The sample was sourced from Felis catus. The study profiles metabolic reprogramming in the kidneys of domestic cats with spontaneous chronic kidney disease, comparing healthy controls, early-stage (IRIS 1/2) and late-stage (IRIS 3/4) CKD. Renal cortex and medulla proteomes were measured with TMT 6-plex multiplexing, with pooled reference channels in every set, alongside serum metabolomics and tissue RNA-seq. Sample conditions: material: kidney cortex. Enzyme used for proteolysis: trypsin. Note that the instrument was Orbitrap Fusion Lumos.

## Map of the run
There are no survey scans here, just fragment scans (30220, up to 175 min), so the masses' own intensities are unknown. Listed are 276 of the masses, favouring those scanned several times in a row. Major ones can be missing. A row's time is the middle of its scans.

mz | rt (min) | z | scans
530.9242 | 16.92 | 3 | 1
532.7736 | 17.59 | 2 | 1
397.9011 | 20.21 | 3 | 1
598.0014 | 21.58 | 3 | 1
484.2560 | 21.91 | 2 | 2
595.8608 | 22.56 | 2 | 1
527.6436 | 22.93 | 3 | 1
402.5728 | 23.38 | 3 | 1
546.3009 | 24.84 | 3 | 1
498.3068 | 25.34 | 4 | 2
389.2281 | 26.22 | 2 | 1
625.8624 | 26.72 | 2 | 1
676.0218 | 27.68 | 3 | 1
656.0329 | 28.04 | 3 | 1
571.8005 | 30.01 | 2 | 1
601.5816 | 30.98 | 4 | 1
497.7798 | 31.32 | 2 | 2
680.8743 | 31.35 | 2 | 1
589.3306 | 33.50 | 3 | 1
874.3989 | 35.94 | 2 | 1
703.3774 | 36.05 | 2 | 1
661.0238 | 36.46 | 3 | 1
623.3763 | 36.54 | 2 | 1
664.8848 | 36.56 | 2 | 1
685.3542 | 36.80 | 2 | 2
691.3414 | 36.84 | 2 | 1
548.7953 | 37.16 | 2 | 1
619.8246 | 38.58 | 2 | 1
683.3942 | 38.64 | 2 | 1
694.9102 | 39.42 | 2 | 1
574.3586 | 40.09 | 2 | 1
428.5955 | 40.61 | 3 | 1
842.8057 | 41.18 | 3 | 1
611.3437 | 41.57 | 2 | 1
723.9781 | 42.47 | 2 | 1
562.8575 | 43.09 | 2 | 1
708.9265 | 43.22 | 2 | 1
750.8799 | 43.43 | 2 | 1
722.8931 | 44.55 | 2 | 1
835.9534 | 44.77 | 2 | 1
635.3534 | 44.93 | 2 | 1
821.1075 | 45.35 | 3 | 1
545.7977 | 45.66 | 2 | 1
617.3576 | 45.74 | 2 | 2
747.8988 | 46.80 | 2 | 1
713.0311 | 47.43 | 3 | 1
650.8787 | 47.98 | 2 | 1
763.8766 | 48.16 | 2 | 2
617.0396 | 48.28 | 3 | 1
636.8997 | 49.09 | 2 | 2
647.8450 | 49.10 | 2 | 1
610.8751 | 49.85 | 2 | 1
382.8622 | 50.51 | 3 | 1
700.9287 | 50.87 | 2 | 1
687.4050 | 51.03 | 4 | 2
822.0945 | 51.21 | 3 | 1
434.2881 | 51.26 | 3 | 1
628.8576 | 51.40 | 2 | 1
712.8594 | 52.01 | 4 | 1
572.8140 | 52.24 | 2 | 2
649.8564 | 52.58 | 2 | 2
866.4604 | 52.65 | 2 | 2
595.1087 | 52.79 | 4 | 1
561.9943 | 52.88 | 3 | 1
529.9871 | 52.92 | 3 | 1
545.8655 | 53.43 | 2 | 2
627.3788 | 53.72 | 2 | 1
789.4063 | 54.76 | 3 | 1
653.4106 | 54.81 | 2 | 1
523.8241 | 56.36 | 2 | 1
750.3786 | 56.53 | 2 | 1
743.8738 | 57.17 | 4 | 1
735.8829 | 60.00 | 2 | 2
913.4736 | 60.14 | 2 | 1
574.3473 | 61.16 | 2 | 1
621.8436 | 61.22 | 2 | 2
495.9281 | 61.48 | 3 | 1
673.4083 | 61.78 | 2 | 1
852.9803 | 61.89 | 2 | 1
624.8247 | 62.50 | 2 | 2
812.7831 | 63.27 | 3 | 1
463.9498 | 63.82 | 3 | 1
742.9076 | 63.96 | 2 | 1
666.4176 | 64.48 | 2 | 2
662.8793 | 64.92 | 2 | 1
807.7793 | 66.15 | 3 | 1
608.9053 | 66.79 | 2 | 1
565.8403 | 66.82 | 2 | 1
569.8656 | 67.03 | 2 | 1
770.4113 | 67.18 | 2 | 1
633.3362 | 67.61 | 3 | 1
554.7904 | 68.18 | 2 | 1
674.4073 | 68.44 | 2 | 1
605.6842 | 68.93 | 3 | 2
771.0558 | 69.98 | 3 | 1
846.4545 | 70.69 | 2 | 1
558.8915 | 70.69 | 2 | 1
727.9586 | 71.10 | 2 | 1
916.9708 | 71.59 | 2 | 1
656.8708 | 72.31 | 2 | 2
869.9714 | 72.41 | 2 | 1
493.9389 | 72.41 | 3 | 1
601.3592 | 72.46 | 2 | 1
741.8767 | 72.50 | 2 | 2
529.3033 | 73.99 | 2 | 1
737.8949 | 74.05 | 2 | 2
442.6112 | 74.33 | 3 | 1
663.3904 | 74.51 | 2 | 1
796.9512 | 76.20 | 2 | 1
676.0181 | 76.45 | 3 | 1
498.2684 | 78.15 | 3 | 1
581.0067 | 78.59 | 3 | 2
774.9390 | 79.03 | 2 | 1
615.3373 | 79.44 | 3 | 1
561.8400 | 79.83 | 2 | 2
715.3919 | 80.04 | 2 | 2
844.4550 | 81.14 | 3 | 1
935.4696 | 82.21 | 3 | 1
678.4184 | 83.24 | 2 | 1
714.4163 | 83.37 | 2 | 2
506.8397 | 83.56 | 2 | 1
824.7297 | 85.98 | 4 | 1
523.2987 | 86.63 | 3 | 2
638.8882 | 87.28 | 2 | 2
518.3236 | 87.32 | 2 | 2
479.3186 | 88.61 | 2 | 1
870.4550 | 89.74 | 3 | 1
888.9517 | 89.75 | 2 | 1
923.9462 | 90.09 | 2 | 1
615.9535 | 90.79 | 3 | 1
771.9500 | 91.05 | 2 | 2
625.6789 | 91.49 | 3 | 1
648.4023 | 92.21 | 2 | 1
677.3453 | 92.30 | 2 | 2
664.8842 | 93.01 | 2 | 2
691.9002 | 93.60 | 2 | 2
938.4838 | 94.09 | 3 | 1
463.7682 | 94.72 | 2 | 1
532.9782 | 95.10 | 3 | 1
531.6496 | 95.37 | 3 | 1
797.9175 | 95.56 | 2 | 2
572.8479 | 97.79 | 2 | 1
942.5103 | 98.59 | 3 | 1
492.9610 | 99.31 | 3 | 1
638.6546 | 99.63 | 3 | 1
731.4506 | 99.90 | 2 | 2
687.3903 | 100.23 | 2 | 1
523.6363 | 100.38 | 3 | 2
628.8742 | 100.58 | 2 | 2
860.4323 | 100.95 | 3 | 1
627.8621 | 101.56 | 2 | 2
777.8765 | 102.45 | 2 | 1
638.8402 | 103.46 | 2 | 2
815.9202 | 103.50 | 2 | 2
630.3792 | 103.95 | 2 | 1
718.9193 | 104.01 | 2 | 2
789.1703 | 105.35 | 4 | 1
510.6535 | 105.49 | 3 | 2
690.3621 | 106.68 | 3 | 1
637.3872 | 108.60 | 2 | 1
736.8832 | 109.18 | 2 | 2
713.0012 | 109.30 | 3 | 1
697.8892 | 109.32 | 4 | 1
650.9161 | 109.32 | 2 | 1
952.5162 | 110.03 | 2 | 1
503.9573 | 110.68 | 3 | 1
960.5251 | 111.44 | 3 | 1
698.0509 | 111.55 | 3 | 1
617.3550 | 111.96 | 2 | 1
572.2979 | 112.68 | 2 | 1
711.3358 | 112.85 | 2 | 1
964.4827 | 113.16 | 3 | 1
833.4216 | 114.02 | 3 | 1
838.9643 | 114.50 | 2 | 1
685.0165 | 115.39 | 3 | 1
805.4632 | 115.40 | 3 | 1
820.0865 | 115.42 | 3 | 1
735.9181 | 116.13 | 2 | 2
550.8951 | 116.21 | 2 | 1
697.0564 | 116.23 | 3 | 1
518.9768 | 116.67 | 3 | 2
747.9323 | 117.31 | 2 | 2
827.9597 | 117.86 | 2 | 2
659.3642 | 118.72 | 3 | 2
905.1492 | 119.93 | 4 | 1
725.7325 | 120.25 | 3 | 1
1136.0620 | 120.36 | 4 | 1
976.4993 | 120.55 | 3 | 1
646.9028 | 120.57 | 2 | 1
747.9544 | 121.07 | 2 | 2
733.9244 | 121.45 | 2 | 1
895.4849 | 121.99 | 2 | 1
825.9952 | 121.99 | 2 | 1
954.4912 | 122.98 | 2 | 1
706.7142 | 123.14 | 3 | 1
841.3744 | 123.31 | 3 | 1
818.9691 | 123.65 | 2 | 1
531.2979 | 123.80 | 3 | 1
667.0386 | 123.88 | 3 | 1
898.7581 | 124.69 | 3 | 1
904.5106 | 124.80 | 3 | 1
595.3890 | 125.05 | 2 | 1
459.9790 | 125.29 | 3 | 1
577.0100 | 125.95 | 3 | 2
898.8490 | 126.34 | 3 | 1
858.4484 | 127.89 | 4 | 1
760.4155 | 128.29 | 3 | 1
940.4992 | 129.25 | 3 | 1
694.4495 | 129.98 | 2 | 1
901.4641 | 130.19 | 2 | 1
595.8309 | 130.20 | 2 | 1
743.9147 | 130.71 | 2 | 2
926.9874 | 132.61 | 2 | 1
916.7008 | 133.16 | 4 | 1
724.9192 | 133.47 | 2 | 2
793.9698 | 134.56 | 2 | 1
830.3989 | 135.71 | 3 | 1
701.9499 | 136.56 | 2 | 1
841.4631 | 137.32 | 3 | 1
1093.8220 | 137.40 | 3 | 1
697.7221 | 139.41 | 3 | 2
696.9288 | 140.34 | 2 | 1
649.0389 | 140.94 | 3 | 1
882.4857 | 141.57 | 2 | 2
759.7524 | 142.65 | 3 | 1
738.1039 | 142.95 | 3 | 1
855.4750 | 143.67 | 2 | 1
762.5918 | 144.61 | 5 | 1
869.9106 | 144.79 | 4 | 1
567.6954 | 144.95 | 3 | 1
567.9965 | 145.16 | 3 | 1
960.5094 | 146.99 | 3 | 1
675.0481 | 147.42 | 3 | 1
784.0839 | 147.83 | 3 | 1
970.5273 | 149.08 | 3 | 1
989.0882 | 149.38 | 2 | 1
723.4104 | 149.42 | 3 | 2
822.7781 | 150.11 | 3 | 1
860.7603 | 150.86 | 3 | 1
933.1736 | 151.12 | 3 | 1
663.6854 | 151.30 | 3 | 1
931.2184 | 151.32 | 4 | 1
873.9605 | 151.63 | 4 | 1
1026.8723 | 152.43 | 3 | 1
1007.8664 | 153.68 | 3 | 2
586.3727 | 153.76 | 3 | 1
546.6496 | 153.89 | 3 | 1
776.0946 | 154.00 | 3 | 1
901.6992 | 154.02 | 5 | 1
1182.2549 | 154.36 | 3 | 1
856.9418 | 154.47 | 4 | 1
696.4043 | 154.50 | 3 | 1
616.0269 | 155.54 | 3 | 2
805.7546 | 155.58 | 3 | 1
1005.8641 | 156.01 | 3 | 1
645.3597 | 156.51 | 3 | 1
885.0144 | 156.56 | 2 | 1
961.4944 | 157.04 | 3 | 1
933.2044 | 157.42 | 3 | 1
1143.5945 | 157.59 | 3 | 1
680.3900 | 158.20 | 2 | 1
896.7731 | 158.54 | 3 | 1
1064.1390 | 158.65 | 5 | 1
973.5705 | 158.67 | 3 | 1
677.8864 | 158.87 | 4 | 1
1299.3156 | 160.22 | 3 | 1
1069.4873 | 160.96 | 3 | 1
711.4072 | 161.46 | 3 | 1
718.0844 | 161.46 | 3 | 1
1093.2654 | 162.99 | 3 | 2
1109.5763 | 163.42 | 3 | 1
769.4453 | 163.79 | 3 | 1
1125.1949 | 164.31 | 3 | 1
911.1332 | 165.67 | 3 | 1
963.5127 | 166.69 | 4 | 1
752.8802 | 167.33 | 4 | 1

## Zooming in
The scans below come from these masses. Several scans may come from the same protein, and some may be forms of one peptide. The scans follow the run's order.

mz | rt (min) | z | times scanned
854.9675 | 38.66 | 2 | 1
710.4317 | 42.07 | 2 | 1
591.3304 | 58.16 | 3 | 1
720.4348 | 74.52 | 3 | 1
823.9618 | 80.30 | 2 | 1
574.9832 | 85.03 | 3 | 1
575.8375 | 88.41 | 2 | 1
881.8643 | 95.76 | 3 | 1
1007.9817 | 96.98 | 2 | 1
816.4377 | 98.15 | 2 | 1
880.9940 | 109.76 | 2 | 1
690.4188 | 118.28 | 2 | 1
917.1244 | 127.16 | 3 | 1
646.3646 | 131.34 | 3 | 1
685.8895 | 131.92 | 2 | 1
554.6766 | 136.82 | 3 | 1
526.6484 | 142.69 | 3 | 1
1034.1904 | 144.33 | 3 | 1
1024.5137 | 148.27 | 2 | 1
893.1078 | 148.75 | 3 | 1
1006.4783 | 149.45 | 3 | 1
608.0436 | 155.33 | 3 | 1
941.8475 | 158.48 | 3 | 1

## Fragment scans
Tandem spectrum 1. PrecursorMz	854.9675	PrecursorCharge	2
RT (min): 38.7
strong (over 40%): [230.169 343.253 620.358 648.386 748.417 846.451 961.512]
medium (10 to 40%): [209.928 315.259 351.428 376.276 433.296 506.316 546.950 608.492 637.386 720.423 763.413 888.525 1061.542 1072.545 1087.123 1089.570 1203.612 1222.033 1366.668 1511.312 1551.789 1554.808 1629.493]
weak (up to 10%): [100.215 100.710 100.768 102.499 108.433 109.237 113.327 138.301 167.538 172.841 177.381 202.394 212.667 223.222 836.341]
Marked peaks: y1 +K(tmt) at 376.276 | y2 +G at 433.296 | y4 +SQ at 648.386 | y5 +D at 763.413 | y7 +PT at 961.512 | y8 +Q at 1089.570 | y9 +N at 1203.612 | y10 +Y at 1366.668 | b1 +(tmt)-L at 343.253 | b2 +Y at 506.316 | b3 +N at 620.358 | b4 +Q at 748.417 | b7 +PTD at 1061.542 | y8-NH3 at 1072.545 | a1 at 315.259 | a4 at 720.423 | precursor-NH3^2+ at 846.451 | tag ion at 230.169
Top hit: (tmt)-LYNQPTDSQGK(tmt)
Estimated confidence: 0.99

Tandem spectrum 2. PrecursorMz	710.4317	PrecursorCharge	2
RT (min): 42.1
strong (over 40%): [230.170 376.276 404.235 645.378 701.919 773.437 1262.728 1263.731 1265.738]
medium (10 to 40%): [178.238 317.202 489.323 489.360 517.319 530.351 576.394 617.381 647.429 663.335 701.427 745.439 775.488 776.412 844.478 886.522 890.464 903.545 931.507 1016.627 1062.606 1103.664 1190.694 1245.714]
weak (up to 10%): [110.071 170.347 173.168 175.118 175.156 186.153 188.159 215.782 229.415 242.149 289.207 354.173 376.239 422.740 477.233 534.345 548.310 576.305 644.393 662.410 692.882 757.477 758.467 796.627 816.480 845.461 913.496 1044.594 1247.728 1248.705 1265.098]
Marked peaks: y1 +K(tmt) at 376.276 | y2 +L at 489.360 | y3 +S at 576.394 | y4 +A at 647.429 | y5 +Q at 775.488 | y6 +Q at 903.545 | y7 +L at 1016.627 | y8 +S at 1103.664 | b1 +(tmt)-S at 317.202 | b2 +S at 404.235 | b3 +L at 517.319 | b4 +Q at 645.378 | b5 +Q at 773.437 | b6 +A at 844.478 | b7 +S at 931.507 | b8 +L at 1044.594 | y5-H2O at 757.477 | y5-NH3 at 758.467 | y6-NH3 at 886.522 | b7-H2O at 913.496 | a1 at 289.207 | a2 at 376.239 | a3 at 489.323 | a4 at 617.381 | a5 at 745.439 | a6 at 816.480 | precursor-H2O^2+ at 701.427 | precursor-NH3^2+ at 701.919 | int LQ at 242.149 | tag ion at 230.170
Top hit: (tmt)-SSLQQASLK(tmt)
Estimated confidence: 0.99

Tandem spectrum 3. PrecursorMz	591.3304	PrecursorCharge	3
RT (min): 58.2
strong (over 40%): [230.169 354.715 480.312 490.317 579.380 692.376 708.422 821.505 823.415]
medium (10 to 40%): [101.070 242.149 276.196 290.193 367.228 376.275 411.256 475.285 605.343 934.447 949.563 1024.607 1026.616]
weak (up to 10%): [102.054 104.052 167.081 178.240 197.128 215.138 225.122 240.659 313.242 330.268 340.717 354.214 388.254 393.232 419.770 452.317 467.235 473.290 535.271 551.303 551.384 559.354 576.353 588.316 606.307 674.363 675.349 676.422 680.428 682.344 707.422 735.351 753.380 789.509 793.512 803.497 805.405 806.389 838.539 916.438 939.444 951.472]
Marked peaks: y1 +K(tmt) at 376.275 | y2 +N at 490.317 | y3 +D at 605.343 | y4 +S at 692.376 | y5 +M at 823.415 | y6 +Q at 951.472 | b1 +(tmt)-H at 367.228 | b2 +L at 480.312 | b2^2+ at 240.659 | b3 +V at 579.380 | b3^2+ at 290.193 | b4 +E at 708.422 | b4^2+ at 354.715 | b5 +L at 821.505 | b5^2+ at 411.256 | b6 +Q at 949.563 | b6^2+ at 475.285 | y2-NH3 at 473.290 | y3-NH3 at 588.316 | y4-H2O at 674.363 | y4-NH3 at 675.349 | y5-H2O at 805.405 | y5-NH3 at 806.389 | y6-NH3 at 934.447 | y6-H2O^2+ at 467.235 | b5-H2O at 803.497 | a2 at 452.317 | a3 at 551.384 | a4 at 680.428 | a5 at 793.512 | int LQ at 242.149 | immonium Q at 101.070 | immonium E at 102.054 | immonium M at 104.052 | tag ion at 230.169
Top hit: (tmt)-HLVELQMSDNK(tmt)
Estimated confidence: 0.99

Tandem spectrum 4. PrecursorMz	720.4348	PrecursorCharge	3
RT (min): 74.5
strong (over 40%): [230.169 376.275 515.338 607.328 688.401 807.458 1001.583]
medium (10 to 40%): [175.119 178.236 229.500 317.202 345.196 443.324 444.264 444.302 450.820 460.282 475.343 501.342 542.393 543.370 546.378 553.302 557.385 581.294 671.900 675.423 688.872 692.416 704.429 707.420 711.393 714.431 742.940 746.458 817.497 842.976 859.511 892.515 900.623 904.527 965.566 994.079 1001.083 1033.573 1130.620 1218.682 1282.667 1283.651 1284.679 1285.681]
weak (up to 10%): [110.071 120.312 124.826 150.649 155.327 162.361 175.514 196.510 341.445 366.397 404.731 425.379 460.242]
Marked peaks: y1 +K(tmt) at 376.275 | y2 +V at 475.343 | y3 +A at 546.378 | y4 +E at 675.423 | y5 +A at 746.458 | y6 +A at 817.497 | y7 +S at 904.527 | y8 +E at 1033.573 | y9 +P at 1130.620 | b1 +(tmt)-S at 317.202 | b3 +II at 543.370 | b4 +K(tmt) at 900.623 | b4^2+ at 450.820 | b5^2+ +E at 515.338 | b8^2+ +PES at 671.900 | b9^2+ +A at 707.420 | b10^2+ +A at 742.940 | b11^2+ +E at 807.458 | b12^2+ +A at 842.976 | b13^2+ +V at 892.515 | precursor-H2O^3+ at 714.431 | tag ion at 230.169
Top hit: (tmt)-SIIK(tmt)EPESAAEAVK(tmt)
Estimated confidence: 0.99

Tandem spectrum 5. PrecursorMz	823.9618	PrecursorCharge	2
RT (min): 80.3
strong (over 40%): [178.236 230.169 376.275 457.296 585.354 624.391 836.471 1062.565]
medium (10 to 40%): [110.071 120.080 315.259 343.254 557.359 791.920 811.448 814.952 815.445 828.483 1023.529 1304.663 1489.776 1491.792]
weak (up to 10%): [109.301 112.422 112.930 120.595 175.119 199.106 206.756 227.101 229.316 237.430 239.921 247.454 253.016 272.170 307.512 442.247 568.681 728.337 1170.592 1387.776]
Marked peaks: y1 +K(tmt) at 376.275 | y3 +FT at 624.391 | y5 +PD at 836.471 | y7 +PE at 1062.565 | y9 +NQ at 1304.663 | b1 +(tmt)-L at 343.254 | b2 +N at 457.296 | b3 +Q at 585.354 | b5 +PE at 811.448 | b7 +PD at 1023.529 | b8 +F at 1170.592 | a1 at 315.259 | a3 at 557.359 | precursor-H2O^2+ at 814.952 | precursor-NH3^2+ at 815.445 | int PE-CO at 199.106 | int PE at 227.101 | immonium F at 120.080 | tag ion at 230.169
Top hit: (tmt)-LNQPEPDFTK(tmt)
Estimated confidence: 0.99

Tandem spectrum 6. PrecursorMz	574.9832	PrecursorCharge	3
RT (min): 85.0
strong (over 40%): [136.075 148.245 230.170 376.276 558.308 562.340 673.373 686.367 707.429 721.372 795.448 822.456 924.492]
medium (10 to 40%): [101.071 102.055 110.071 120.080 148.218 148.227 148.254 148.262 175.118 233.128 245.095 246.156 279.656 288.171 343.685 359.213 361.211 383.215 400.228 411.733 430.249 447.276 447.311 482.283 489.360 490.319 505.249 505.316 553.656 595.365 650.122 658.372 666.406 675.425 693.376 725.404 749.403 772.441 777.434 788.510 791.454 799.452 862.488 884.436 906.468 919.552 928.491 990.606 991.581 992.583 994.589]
Marked peaks: y1 +R at 175.118 | y2 +A at 246.156 | y3 +H at 383.215 | y4 +V at 482.283 | y5 +L at 595.365 | y6 +A at 666.406 | y7 +E at 795.448 | y8 +E at 924.492 | b1 +(tmt)-E at 359.213 | b2 +A at 430.249 | b3 +Q at 558.308 | b4 +Q at 686.367 | b5 +L at 799.452 | b6 +E at 928.491 | y7-H2O at 777.434 | a4 at 658.372 | immonium Q at 101.071 | immonium E at 102.055 | immonium H at 110.071 | tag ion at 230.170
Top hit: (tmt)-EAQQLEEALVHAR
Estimated confidence: 0.99

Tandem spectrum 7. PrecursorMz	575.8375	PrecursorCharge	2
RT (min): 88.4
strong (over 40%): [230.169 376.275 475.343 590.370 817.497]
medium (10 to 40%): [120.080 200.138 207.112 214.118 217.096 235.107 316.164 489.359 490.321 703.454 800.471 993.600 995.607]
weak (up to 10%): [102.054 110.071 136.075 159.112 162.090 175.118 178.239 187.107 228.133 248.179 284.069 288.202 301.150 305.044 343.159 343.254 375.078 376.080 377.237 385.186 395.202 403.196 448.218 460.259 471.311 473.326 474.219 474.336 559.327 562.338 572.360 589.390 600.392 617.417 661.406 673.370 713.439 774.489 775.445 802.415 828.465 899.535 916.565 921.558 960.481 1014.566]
Marked peaks: y1 +K(tmt) at 376.275 | y2 +V at 475.343 | y3 +D at 590.370 | y4 +L at 703.454 | y5 +N at 817.497 | y6 +V at 916.565 | b2 +FS at 235.107 | b4 +VN at 448.218 | y3-H2O at 572.360 | y5-NH3 at 800.471 | y6-NH3 at 899.535 | b2-H2O at 217.096 | b3-H2O at 316.164 | a2 at 207.112 | int SV-CO at 159.112 | int SV at 187.107 | int NL-CO at 200.138 | int VN at 214.118 | int NL at 228.133 | int SVN at 301.150 | int NLD at 343.159 | immonium F at 120.080 | tag ion at 230.169
Top hit: FSVNLDVK(tmt)
Estimated confidence: 0.99

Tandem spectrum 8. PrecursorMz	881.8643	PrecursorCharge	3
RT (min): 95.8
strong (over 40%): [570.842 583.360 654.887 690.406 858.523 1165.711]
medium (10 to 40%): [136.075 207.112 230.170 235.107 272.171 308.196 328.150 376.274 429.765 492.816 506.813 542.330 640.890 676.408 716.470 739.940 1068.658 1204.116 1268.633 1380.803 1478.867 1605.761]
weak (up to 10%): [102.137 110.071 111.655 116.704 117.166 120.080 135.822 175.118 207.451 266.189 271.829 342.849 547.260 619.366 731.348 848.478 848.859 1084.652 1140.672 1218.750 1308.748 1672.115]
Marked peaks: y1 +K(tmt) at 376.274 | y7 at 858.523 | y7^2+ at 429.765 | y9 +PL at 1068.658 | y10 +P at 1165.711 | y10^2+ at 583.360 | b2 +(tmt)-EK(tmt) at 716.470 | b5^2+ +PQA at 506.813 | b6^2+ +A at 542.330 | b7 +G at 1140.672 | b7^2+ at 570.842 | b8^2+ +P at 619.366 | b9^2+ +A at 654.887 | b10^2+ +A at 690.406 | b11 +V at 1478.867 | b11^2+ at 739.940 | int PPL at 308.196 | tag ion at 230.170
Top hit: (tmt)-EK(tmt)PQAAGPAAVPPLPAGSGLK(tmt)
Estimated confidence: 0.99

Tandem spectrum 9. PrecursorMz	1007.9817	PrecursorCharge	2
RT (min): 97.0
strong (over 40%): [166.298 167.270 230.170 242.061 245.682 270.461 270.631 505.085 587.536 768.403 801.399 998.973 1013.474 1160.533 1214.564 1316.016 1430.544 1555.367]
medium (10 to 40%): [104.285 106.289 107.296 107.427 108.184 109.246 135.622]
Marked peaks: y6 at 768.403 | y10 at 1214.564 | b6 at 801.399 | b9 +TEE at 1160.533 | b8-H2O at 1013.474 | precursor-H2O^2+ at 998.973 | tag ion at 230.170
Top hit: (tmt)-DNGGLDTEESYPYLGR
Estimated confidence: 0.60
Not ruled out: another sequence or form - 0.40

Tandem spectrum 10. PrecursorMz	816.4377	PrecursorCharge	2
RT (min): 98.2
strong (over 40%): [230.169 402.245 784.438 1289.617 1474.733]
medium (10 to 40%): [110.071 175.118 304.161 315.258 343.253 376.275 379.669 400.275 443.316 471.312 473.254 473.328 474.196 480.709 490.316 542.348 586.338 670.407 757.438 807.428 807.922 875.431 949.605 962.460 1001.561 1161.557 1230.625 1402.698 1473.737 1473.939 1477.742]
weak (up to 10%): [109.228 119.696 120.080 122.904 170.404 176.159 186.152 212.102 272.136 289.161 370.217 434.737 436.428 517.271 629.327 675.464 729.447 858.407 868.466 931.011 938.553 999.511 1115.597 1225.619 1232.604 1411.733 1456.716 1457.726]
Marked peaks: y1 +R at 175.118 | y2 +N at 289.161 | y3 +L at 402.245 | y4 +D at 517.271 | y7 +PFN at 875.431 | y8 +S at 962.460 | y10 +AQ at 1161.557 | y11 +A at 1232.604 | y12 +G at 1289.617 | b1 +(tmt)-L at 343.253 | b2 +G at 400.275 | b3 +A at 471.312 | b4 +A at 542.348 | b5 +Q at 670.407 | b6 +S at 757.438 | b8 +PF at 1001.561 | b9 +N at 1115.597 | b10 +D at 1230.625 | y2-NH3 at 272.136 | y7-NH3 at 858.407 | a1 at 315.258 | a3 at 443.316 | a6 at 729.447 | precursor-H2O^2+ at 807.428 | precursor-NH3^2+ at 807.922 | int PFND at 474.196 | immonium F at 120.080 | tag ion at 230.169
Top hit: (tmt)-LGAAQSPFNDLNR
Estimated confidence: 0.99

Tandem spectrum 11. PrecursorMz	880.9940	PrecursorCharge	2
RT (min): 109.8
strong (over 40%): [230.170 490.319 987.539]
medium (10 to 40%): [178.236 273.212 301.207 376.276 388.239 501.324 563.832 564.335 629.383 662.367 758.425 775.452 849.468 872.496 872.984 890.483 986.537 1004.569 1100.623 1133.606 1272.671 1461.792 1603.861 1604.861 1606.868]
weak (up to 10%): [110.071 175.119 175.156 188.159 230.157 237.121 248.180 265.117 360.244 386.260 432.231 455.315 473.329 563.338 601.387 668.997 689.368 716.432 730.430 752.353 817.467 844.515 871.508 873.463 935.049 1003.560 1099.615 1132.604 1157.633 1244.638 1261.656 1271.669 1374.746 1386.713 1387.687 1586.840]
Marked peaks: y1 +K(tmt) at 376.276 | y2 +N at 490.319 | y4 +GD at 662.367 | y5 +L at 775.452 | y6 +D at 890.483 | y7 +L at 1003.560 | y8 +E at 1132.604 | b1 +(tmt)-A at 301.207 | b2 +S at 388.239 | b3 +L at 501.324 | b4 +Q at 629.383 | b5 +E at 758.425 | b6 +L at 871.508 | b7 +D at 986.537 | b8 +L at 1099.615 | b10 +GD at 1271.669 | a1 at 273.212 | a2 at 360.244 | a3 at 473.329 | a4 at 601.387 | a5 at 730.430 | tag ion at 230.170 | y7 isotope at 1004.569
Top hit: (tmt)-ASLQELDLGDNK(tmt)
Estimated confidence: 0.99

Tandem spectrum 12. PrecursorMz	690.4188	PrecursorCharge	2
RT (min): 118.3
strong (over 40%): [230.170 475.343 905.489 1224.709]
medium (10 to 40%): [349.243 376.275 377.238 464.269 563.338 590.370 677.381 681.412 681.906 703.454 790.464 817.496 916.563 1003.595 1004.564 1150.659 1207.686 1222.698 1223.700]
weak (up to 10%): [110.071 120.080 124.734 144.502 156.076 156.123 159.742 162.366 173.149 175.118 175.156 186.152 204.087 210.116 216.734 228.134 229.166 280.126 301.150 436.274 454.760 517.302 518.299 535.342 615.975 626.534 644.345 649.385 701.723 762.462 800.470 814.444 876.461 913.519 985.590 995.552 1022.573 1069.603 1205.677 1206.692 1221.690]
Against scan 7, this peptide measures about 229.16 Da heavier. Recurring here: that scan's y1, y2, y3, y4, y5 and y6. Shifted by that mass: scan 7's b2 to 464.269, b4 to 677.381.
Marked peaks: y1 +K(tmt) at 376.275 | y2 +V at 475.343 | y3 +D at 590.370 | y4 +L at 703.454 | y5 +N at 817.496 | y6 +V at 916.563 | y7 +S at 1003.595 | b1 +(tmt)-F at 377.238 | b2 +S at 464.269 | b3 +V at 563.338 | b4 +N at 677.381 | b5 +L at 790.464 | b6 +D at 905.489 | b7 +V at 1004.564 | y5-NH3 at 800.470 | y7-H2O at 985.590 | a1 at 349.243 | a2 at 436.274 | a3 at 535.342 | a4 at 649.385 | precursor-H2O^2+ at 681.412 | precursor-NH3^2+ at 681.906 | int NL at 228.134 | int SVN at 301.150 | immonium F at 120.080 | tag ion at 230.170
Top hit: (tmt)-FSVNLDVK(tmt)
Estimated confidence: 0.99

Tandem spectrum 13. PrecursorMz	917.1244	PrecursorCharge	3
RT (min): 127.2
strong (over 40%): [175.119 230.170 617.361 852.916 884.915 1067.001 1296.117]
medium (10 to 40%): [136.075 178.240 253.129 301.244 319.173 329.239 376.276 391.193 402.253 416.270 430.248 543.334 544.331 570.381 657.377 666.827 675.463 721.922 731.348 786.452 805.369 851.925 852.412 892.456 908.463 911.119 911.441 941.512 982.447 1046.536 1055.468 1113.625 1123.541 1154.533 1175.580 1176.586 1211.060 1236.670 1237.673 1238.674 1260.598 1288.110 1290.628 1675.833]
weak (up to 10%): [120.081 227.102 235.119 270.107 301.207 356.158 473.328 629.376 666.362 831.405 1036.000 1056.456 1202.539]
Marked peaks: y1 +R at 175.119 | y3 +SE at 391.193 | y5 +LL at 617.361 | y11^2+ at 666.827 | y12^2+ +E at 731.348 | y14^2+ +LE at 852.412 | y16^2+ +ME at 982.447 | y20^2+ at 1211.060 | b1 +(tmt)-V at 329.239 | b2 +S at 416.270 | b3 +Q at 544.331 | b5 +LE at 786.452 | b7 +ME at 1046.536 | b12^2+ at 851.925 | b16^2+ at 1067.001 | b17^2+ +L at 1123.541 | b20^2+ +LSE at 1288.110 | y20-NH3^2+ at 1202.539 | a1 at 301.244 | precursor-H2O^3+ at 911.119 | precursor-NH3^3+ at 911.441 | tag ion at 230.170
Top hit: (tmt)-VSQLEMELEEERNNSDLLSER
Estimated confidence: 0.99

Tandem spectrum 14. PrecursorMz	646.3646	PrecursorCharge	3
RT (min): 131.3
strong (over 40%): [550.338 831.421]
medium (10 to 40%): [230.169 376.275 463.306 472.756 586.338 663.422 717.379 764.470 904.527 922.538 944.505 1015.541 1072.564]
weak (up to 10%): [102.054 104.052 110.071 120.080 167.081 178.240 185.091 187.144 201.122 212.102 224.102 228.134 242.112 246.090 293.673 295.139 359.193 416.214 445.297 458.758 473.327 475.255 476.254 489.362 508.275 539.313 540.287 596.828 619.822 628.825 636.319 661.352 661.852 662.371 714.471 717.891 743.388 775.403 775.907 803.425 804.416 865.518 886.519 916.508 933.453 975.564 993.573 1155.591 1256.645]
Marked peaks: y1 +K(tmt) at 376.275 | y2 +S at 463.306 | y3 +S at 550.338 | y4 +L at 663.422 | y5 +T at 764.470 | y6 +T at 865.518 | y7 +G at 922.538 | y8 +A at 993.573 | b3 +(tmt)-QDL at 586.338 | b4 +M at 717.379 | b5 +N at 831.421 | b6 +I at 944.505 | b7 +A at 1015.541 | b8 +G at 1072.564 | y2-H2O at 445.297 | y7-H2O at 904.527 | y8-H2O at 975.564 | b9-H2O at 1155.591 | b10-H2O at 1256.645 | a5 at 803.425 | a6 at 916.508 | int LS at 201.122 | int NI at 228.134 | int MN at 246.090 | immonium M at 104.052 | tag ion at 230.169
Top hit: (tmt)-QDLMNIAGTTLSSK(tmt)
Estimated confidence: 0.99

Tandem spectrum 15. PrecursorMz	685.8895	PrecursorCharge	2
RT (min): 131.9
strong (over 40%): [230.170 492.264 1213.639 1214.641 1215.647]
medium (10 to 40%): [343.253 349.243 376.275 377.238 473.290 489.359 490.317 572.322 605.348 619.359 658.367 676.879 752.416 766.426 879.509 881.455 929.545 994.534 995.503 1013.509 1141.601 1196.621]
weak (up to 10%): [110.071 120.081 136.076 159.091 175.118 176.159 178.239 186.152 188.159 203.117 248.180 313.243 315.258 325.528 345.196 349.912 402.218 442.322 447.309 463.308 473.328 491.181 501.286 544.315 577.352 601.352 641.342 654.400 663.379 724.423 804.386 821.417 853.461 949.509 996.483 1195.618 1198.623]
Marked peaks: y1 +K(tmt) at 376.275 | y2 +N at 490.317 | y3 +E at 619.359 | y4 +F at 766.426 | y5 +L at 879.509 | y6 +D at 994.534 | b1 +(tmt)-F at 377.238 | b2 +D at 492.264 | b3 +L at 605.348 | b4 +F at 752.416 | b5 +E at 881.455 | b6 +N at 995.503 | y2-NH3 at 473.290 | y3-H2O at 601.352 | a1 at 349.243 | a3 at 577.352 | a4 at 724.423 | a5 at 853.461 | precursor-H2O^2+ at 676.879 | immonium F at 120.081 | tag ion at 230.170
Top hit: (tmt)-FDLFENK(tmt)
Estimated confidence: 0.99

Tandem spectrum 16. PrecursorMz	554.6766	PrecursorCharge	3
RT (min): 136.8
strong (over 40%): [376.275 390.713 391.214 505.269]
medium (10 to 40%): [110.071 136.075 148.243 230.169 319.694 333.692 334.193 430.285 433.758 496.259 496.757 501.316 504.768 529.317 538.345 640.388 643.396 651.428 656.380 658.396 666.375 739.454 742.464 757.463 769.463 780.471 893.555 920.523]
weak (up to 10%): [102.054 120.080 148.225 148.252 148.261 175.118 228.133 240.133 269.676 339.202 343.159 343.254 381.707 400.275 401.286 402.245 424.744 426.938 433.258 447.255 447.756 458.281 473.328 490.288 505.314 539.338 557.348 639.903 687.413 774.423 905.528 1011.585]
Marked peaks: y1 +R at 175.118 | y3 +LL at 401.286 | y4 +H at 538.345 | y4^2+ at 269.676 | y5 +L at 651.428 | y6 +E at 780.471 | y7 +I at 893.555 | b2 +(tmt)-TV at 430.285 | b4 +PE at 656.380 | b5 +L at 769.463 | b7 +IE at 1011.585 | immonium E at 102.054 | immonium H at 110.071 | tag ion at 230.169
Top hit: (tmt)-TVPELIELHLLR
Estimated confidence: 0.99

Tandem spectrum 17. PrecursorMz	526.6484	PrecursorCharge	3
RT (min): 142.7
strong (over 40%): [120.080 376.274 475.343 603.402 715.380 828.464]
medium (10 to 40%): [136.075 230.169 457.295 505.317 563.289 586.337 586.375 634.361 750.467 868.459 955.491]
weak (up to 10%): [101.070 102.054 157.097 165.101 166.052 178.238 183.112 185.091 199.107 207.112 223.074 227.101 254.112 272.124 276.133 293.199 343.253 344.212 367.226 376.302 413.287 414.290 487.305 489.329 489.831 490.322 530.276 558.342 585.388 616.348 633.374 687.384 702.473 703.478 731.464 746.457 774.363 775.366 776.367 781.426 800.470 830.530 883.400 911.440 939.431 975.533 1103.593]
Marked peaks: y1 +K(tmt) at 376.274 | y2 +V at 475.343 | y3 +Q at 603.402 | y4 +F at 750.467 | b1 +(tmt)-N at 344.212 | b2 +L at 457.295 | b3 +E at 586.337 | b4 +E at 715.380 | b5 +L at 828.464 | b6 +F at 975.533 | b7 +Q at 1103.593 | y3-H2O at 585.388 | y3-NH3 at 586.375 | y4-NH3^2+ at 367.226 | a3 at 558.342 | a4 at 687.384 | a5 at 800.470 | int FQ at 276.133 | immonium Q at 101.070 | immonium E at 102.054 | immonium F at 120.080 | tag ion at 230.169
Top hit: (tmt)-NLEELFQVK(tmt)
Estimated confidence: 0.99

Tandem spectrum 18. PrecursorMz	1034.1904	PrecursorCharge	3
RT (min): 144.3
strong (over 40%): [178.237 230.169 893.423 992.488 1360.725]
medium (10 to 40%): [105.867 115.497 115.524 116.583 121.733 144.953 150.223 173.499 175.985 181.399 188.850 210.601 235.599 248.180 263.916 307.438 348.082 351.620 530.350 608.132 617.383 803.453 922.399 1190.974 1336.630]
Marked peaks: y3 +GPK(tmt) at 530.350 | y4 +S at 617.383 | y6 +DA at 803.453 | b6 at 893.423 | b7 +V at 992.488 | b10 +QTD at 1336.630 | y11-CH4SO at 1360.725 | tag ion at 230.169
Top hit: (tmt)-C(cam)ELSSSVQTDINLPYLTM(ox)DASGPK(tmt)
Estimated confidence: 0.90

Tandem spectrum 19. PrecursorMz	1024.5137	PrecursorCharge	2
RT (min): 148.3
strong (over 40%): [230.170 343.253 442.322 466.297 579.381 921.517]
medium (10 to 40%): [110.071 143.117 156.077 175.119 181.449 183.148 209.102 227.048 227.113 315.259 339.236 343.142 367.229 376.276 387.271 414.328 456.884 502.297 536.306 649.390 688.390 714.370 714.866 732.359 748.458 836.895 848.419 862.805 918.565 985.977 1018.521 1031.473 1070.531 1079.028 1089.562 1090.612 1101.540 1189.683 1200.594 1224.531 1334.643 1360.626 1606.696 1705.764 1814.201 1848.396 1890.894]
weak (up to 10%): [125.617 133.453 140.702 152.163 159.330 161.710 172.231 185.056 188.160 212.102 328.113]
Marked peaks: y1 +R at 175.119 | y3 +VL at 387.271 | y4 +D at 502.297 | y6 +PD at 714.370 | y10 at 1101.540 | y11 +V at 1200.594 | y12 +C(cam) at 1360.626 | y14 +MD at 1606.696 | y15 +V at 1705.764 | b1 +(tmt)-L at 343.253 | b2 +V at 442.322 | b4 +MD at 688.390 | b5 +C(cam) at 848.419 | b7 +VA at 1018.521 | b8 +A at 1089.562 | b10 +MN at 1334.643 | a1 at 315.259 | a2 at 414.328 | int PDD at 328.113 | int MNP at 343.142 | tag ion at 230.170
Top hit: (tmt)-LVMDC(cam)VAAMNPDDVLR
Estimated confidence: 0.99

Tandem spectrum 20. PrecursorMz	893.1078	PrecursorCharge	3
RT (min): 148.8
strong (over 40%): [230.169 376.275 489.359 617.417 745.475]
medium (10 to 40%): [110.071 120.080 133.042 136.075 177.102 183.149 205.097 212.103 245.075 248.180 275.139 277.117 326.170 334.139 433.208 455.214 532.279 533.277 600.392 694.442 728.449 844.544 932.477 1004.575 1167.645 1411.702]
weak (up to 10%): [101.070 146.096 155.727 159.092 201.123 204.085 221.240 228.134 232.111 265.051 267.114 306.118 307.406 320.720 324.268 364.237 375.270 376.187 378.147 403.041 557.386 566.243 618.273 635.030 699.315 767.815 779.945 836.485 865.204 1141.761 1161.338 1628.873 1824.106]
Marked peaks: y1 +K(tmt) at 376.275 | y2 +L at 489.359 | y3 +Q at 617.417 | y4 +Q at 745.475 | y5 +V at 844.544 | y6 +C(cam) at 1004.575 | y7 +Y at 1167.645 | y9 +DE at 1411.702 | b2 +GF at 205.097 | b3 +E at 334.139 | b4 +V at 433.208 | b5 +V at 532.279 | y3-NH3 at 600.392 | y4-NH3 at 728.449 | a2 at 177.102 | int VQ at 228.134 | int DE at 245.075 | int FE at 277.117 | int PID at 326.170 | int FEV at 376.187 | int EPID at 455.214 | int PIDEY at 618.273 | immonium Q at 101.070 | immonium F at 120.080 | immonium C(cam) at 133.042 | immonium Y at 136.075 | tag ion at 230.169
Top hit: GFEVVYMTEPIDEYC(cam)VQQLK(tmt)
Estimated confidence: 0.99

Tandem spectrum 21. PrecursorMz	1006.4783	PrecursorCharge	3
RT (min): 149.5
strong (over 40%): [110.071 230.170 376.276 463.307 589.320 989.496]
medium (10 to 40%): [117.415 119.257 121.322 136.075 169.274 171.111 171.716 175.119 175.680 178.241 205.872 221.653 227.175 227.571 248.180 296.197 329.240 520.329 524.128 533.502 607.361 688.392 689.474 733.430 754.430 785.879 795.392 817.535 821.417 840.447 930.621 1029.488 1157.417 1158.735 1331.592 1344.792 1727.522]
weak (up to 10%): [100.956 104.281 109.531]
Marked peaks: y1 +K(tmt) at 376.276 | y3 +SG at 520.329 | y4 +S at 607.361 | y5 +F at 754.430 | y7 +C(cam)D at 1029.488 | b3 +(tmt)-DML at 589.320 | b4 +V at 688.392 | b6 +WD at 989.496 | b11-H2O^2+ at 785.879 | immonium H at 110.071 | immonium Y at 136.075 | tag ion at 230.170
Top hit: (tmt)-DMLVWDTPYHTVWDC(cam)DFSSGK(tmt)
Estimated confidence: 0.90

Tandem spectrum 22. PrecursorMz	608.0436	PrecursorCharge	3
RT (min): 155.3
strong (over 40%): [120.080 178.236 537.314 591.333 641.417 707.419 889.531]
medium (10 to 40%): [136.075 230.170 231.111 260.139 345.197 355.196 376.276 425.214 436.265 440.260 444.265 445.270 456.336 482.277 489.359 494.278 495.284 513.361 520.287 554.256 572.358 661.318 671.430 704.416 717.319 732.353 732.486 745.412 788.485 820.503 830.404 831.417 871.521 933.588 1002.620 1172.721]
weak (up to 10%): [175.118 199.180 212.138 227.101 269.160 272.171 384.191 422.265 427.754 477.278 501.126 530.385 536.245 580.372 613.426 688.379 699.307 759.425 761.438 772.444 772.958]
Marked peaks: y1 +R at 175.118 | y2 +P at 272.171 | y4 +PA at 440.260 | y5 +P at 537.314 | y5^2+ at 269.160 | y7 +GI at 707.419 | y8 +I at 820.503 | y9 +L at 933.588 | b2 +(tmt)-LL at 456.336 | b3 +G at 513.361 | b4 +Q at 641.417 | b5 +F at 788.485 | b6 +T at 889.531 | b7 +L at 1002.620 | b9 +IG at 1172.721 | y5-NH3 at 520.287 | b6-H2O at 871.521 | a4 at 613.426 | immonium F at 120.080 | tag ion at 230.170
Top hit: (tmt)-LLGQFTLIGIPPAPR
Estimated confidence: 0.99

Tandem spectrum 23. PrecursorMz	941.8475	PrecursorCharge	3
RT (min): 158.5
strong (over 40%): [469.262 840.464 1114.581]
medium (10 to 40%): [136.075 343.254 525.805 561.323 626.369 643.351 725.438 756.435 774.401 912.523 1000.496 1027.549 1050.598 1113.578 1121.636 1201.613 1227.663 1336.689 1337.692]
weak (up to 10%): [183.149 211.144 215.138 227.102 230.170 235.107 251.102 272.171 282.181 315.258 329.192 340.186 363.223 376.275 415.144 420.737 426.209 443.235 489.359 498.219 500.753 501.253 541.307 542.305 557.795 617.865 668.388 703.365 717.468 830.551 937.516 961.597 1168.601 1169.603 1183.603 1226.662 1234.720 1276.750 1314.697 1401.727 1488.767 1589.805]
Marked peaks: y2 +PR at 272.171 | y3 +G at 329.192 | y4 +N at 443.235 | y5 +V at 542.305 | y6 +T at 643.351 | y7 +L at 756.435 | y9 +GV at 912.523 | y10 +D at 1027.549 | y11 +S at 1114.581 | y11^2+ at 557.795 | y12 +S at 1201.613 | y13 +L at 1314.697 | y14 +S at 1401.727 | y15 +S at 1488.767 | y16 +T at 1589.805 | b1 +(tmt)-I at 343.254 | b4 +PAD at 626.369 | b5 +V at 725.438 | b6 +D at 840.464 | b7 +P at 937.516 | b8 +L at 1050.598 | b9 +A at 1121.636 | b10 +I at 1234.720 | y4-NH3 at 426.209 | y12-H2O at 1183.603 | a1 at 315.258 | int PL-CO at 183.149 | int PL at 211.144 | int IT at 215.138 | int PLA at 282.181 | int PADVD at 498.219 | tag ion at 230.170
Top hit: (tmt)-IPADVDPLAITSSLSSDGVLTVNGPR
Estimated confidence: 0.99

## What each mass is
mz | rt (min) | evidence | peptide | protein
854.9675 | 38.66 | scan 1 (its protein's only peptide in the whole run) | (tmt)-LYNQPTDSQGK(tmt) | SLC25A35 (rests on one peptide)
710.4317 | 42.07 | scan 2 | (tmt)-SSLQQASLK(tmt) | HSPA9
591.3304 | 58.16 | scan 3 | (tmt)-HLVELQMSDNK(tmt) | RNH1
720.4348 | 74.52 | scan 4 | (tmt)-SIIK(tmt)EPESAAEAVK(tmt) | CLPX
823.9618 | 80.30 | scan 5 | (tmt)-LNQPEPDFTK(tmt) | MYO1E
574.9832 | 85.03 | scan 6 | (tmt)-EAQQLEEALVHAR | CGNL1
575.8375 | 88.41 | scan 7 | FSVNLDVK(tmt) | CRYAB
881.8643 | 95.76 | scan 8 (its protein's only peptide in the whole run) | (tmt)-EK(tmt)PQAAGPAAVPPLPAGSGLK(tmt) | CFDP1 (rests on one peptide)
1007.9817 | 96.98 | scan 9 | (tmt)-DNGGLDTEESYPYLGR (uncertain) | Cathepsin L1 (A0ABI7WP54), if the peptide is right
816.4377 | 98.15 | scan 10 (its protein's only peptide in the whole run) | (tmt)-LGAAQSPFNDLNR | FAM241B (rests on one peptide)
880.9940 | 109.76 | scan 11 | (tmt)-ASLQELDLGDNK(tmt) | RNH1
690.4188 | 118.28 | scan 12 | (tmt)-FSVNLDVK(tmt) | CRYAB
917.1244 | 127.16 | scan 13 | (tmt)-VSQLEMELEEERNNSDLLSER | CGNL1
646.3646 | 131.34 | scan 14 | (tmt)-QDLMNIAGTTLSSK(tmt) | CCT2
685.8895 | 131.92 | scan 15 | (tmt)-FDLFENK(tmt) | HSP90AB1
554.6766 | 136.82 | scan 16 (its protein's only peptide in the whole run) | (tmt)-TVPELIELHLLR | MAD1L1 (rests on one peptide)
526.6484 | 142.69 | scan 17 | (tmt)-NLEELFQVK(tmt) | CGNL1
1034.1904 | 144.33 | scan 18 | (tmt)-C(cam)ELSSSVQTDINLPYLTM(ox)DASGPK(tmt) | HSPA9
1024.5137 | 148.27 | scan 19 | (tmt)-LVMDC(cam)VAAMNPDDVLR | BPNT1
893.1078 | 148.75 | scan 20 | GFEVVYMTEPIDEYC(cam)VQQLK(tmt) | HSP90AB1
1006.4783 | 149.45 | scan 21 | (tmt)-DMLVWDTPYHTVWDC(cam)DFSSGK(tmt) | ACSS1
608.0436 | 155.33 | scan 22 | (tmt)-LLGQFTLIGIPPAPR | HSPA9
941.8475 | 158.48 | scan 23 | (tmt)-IPADVDPLAITSSLSSDGVLTVNGPR | CRYAB

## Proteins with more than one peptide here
- Scans 2, 18 and 22: 3 peptides of Stress-70 protein, mitochondrial (HSPA9, A0ABI7Z9Y6). These scans cover residues 317-340, 499-513 and 638-646 of its 679 residues.
- Scans 3 and 11: 2 peptides of Ribonuclease inhibitor (RNH1, A0ABI7W5Q9). These scans cover residues 265-276 and 380-390 of its 499 residues.
- Scans 6, 13 and 17: 3 peptides of Myosin tail domain-containing protein (CGNL1, A0ABI7Y6B5). These scans cover residues 674-682, 864-876 and 1062-1082 of its 1294 residues.
- Scans 7, 12 and 23: 2 peptides of Alpha-crystallin B chain (CRYAB, A0ABI7Z4K2). These scans cover residues 118-125 and 167-192 of its 218 residues.
- Scans 15 and 20: 2 peptides of Histidine kinase/HSP90-like ATPase domain-containing protein (HSP90AB1, A0ABI7XV76). These scans cover residues 325-331 and 491-510 of its 708 residues.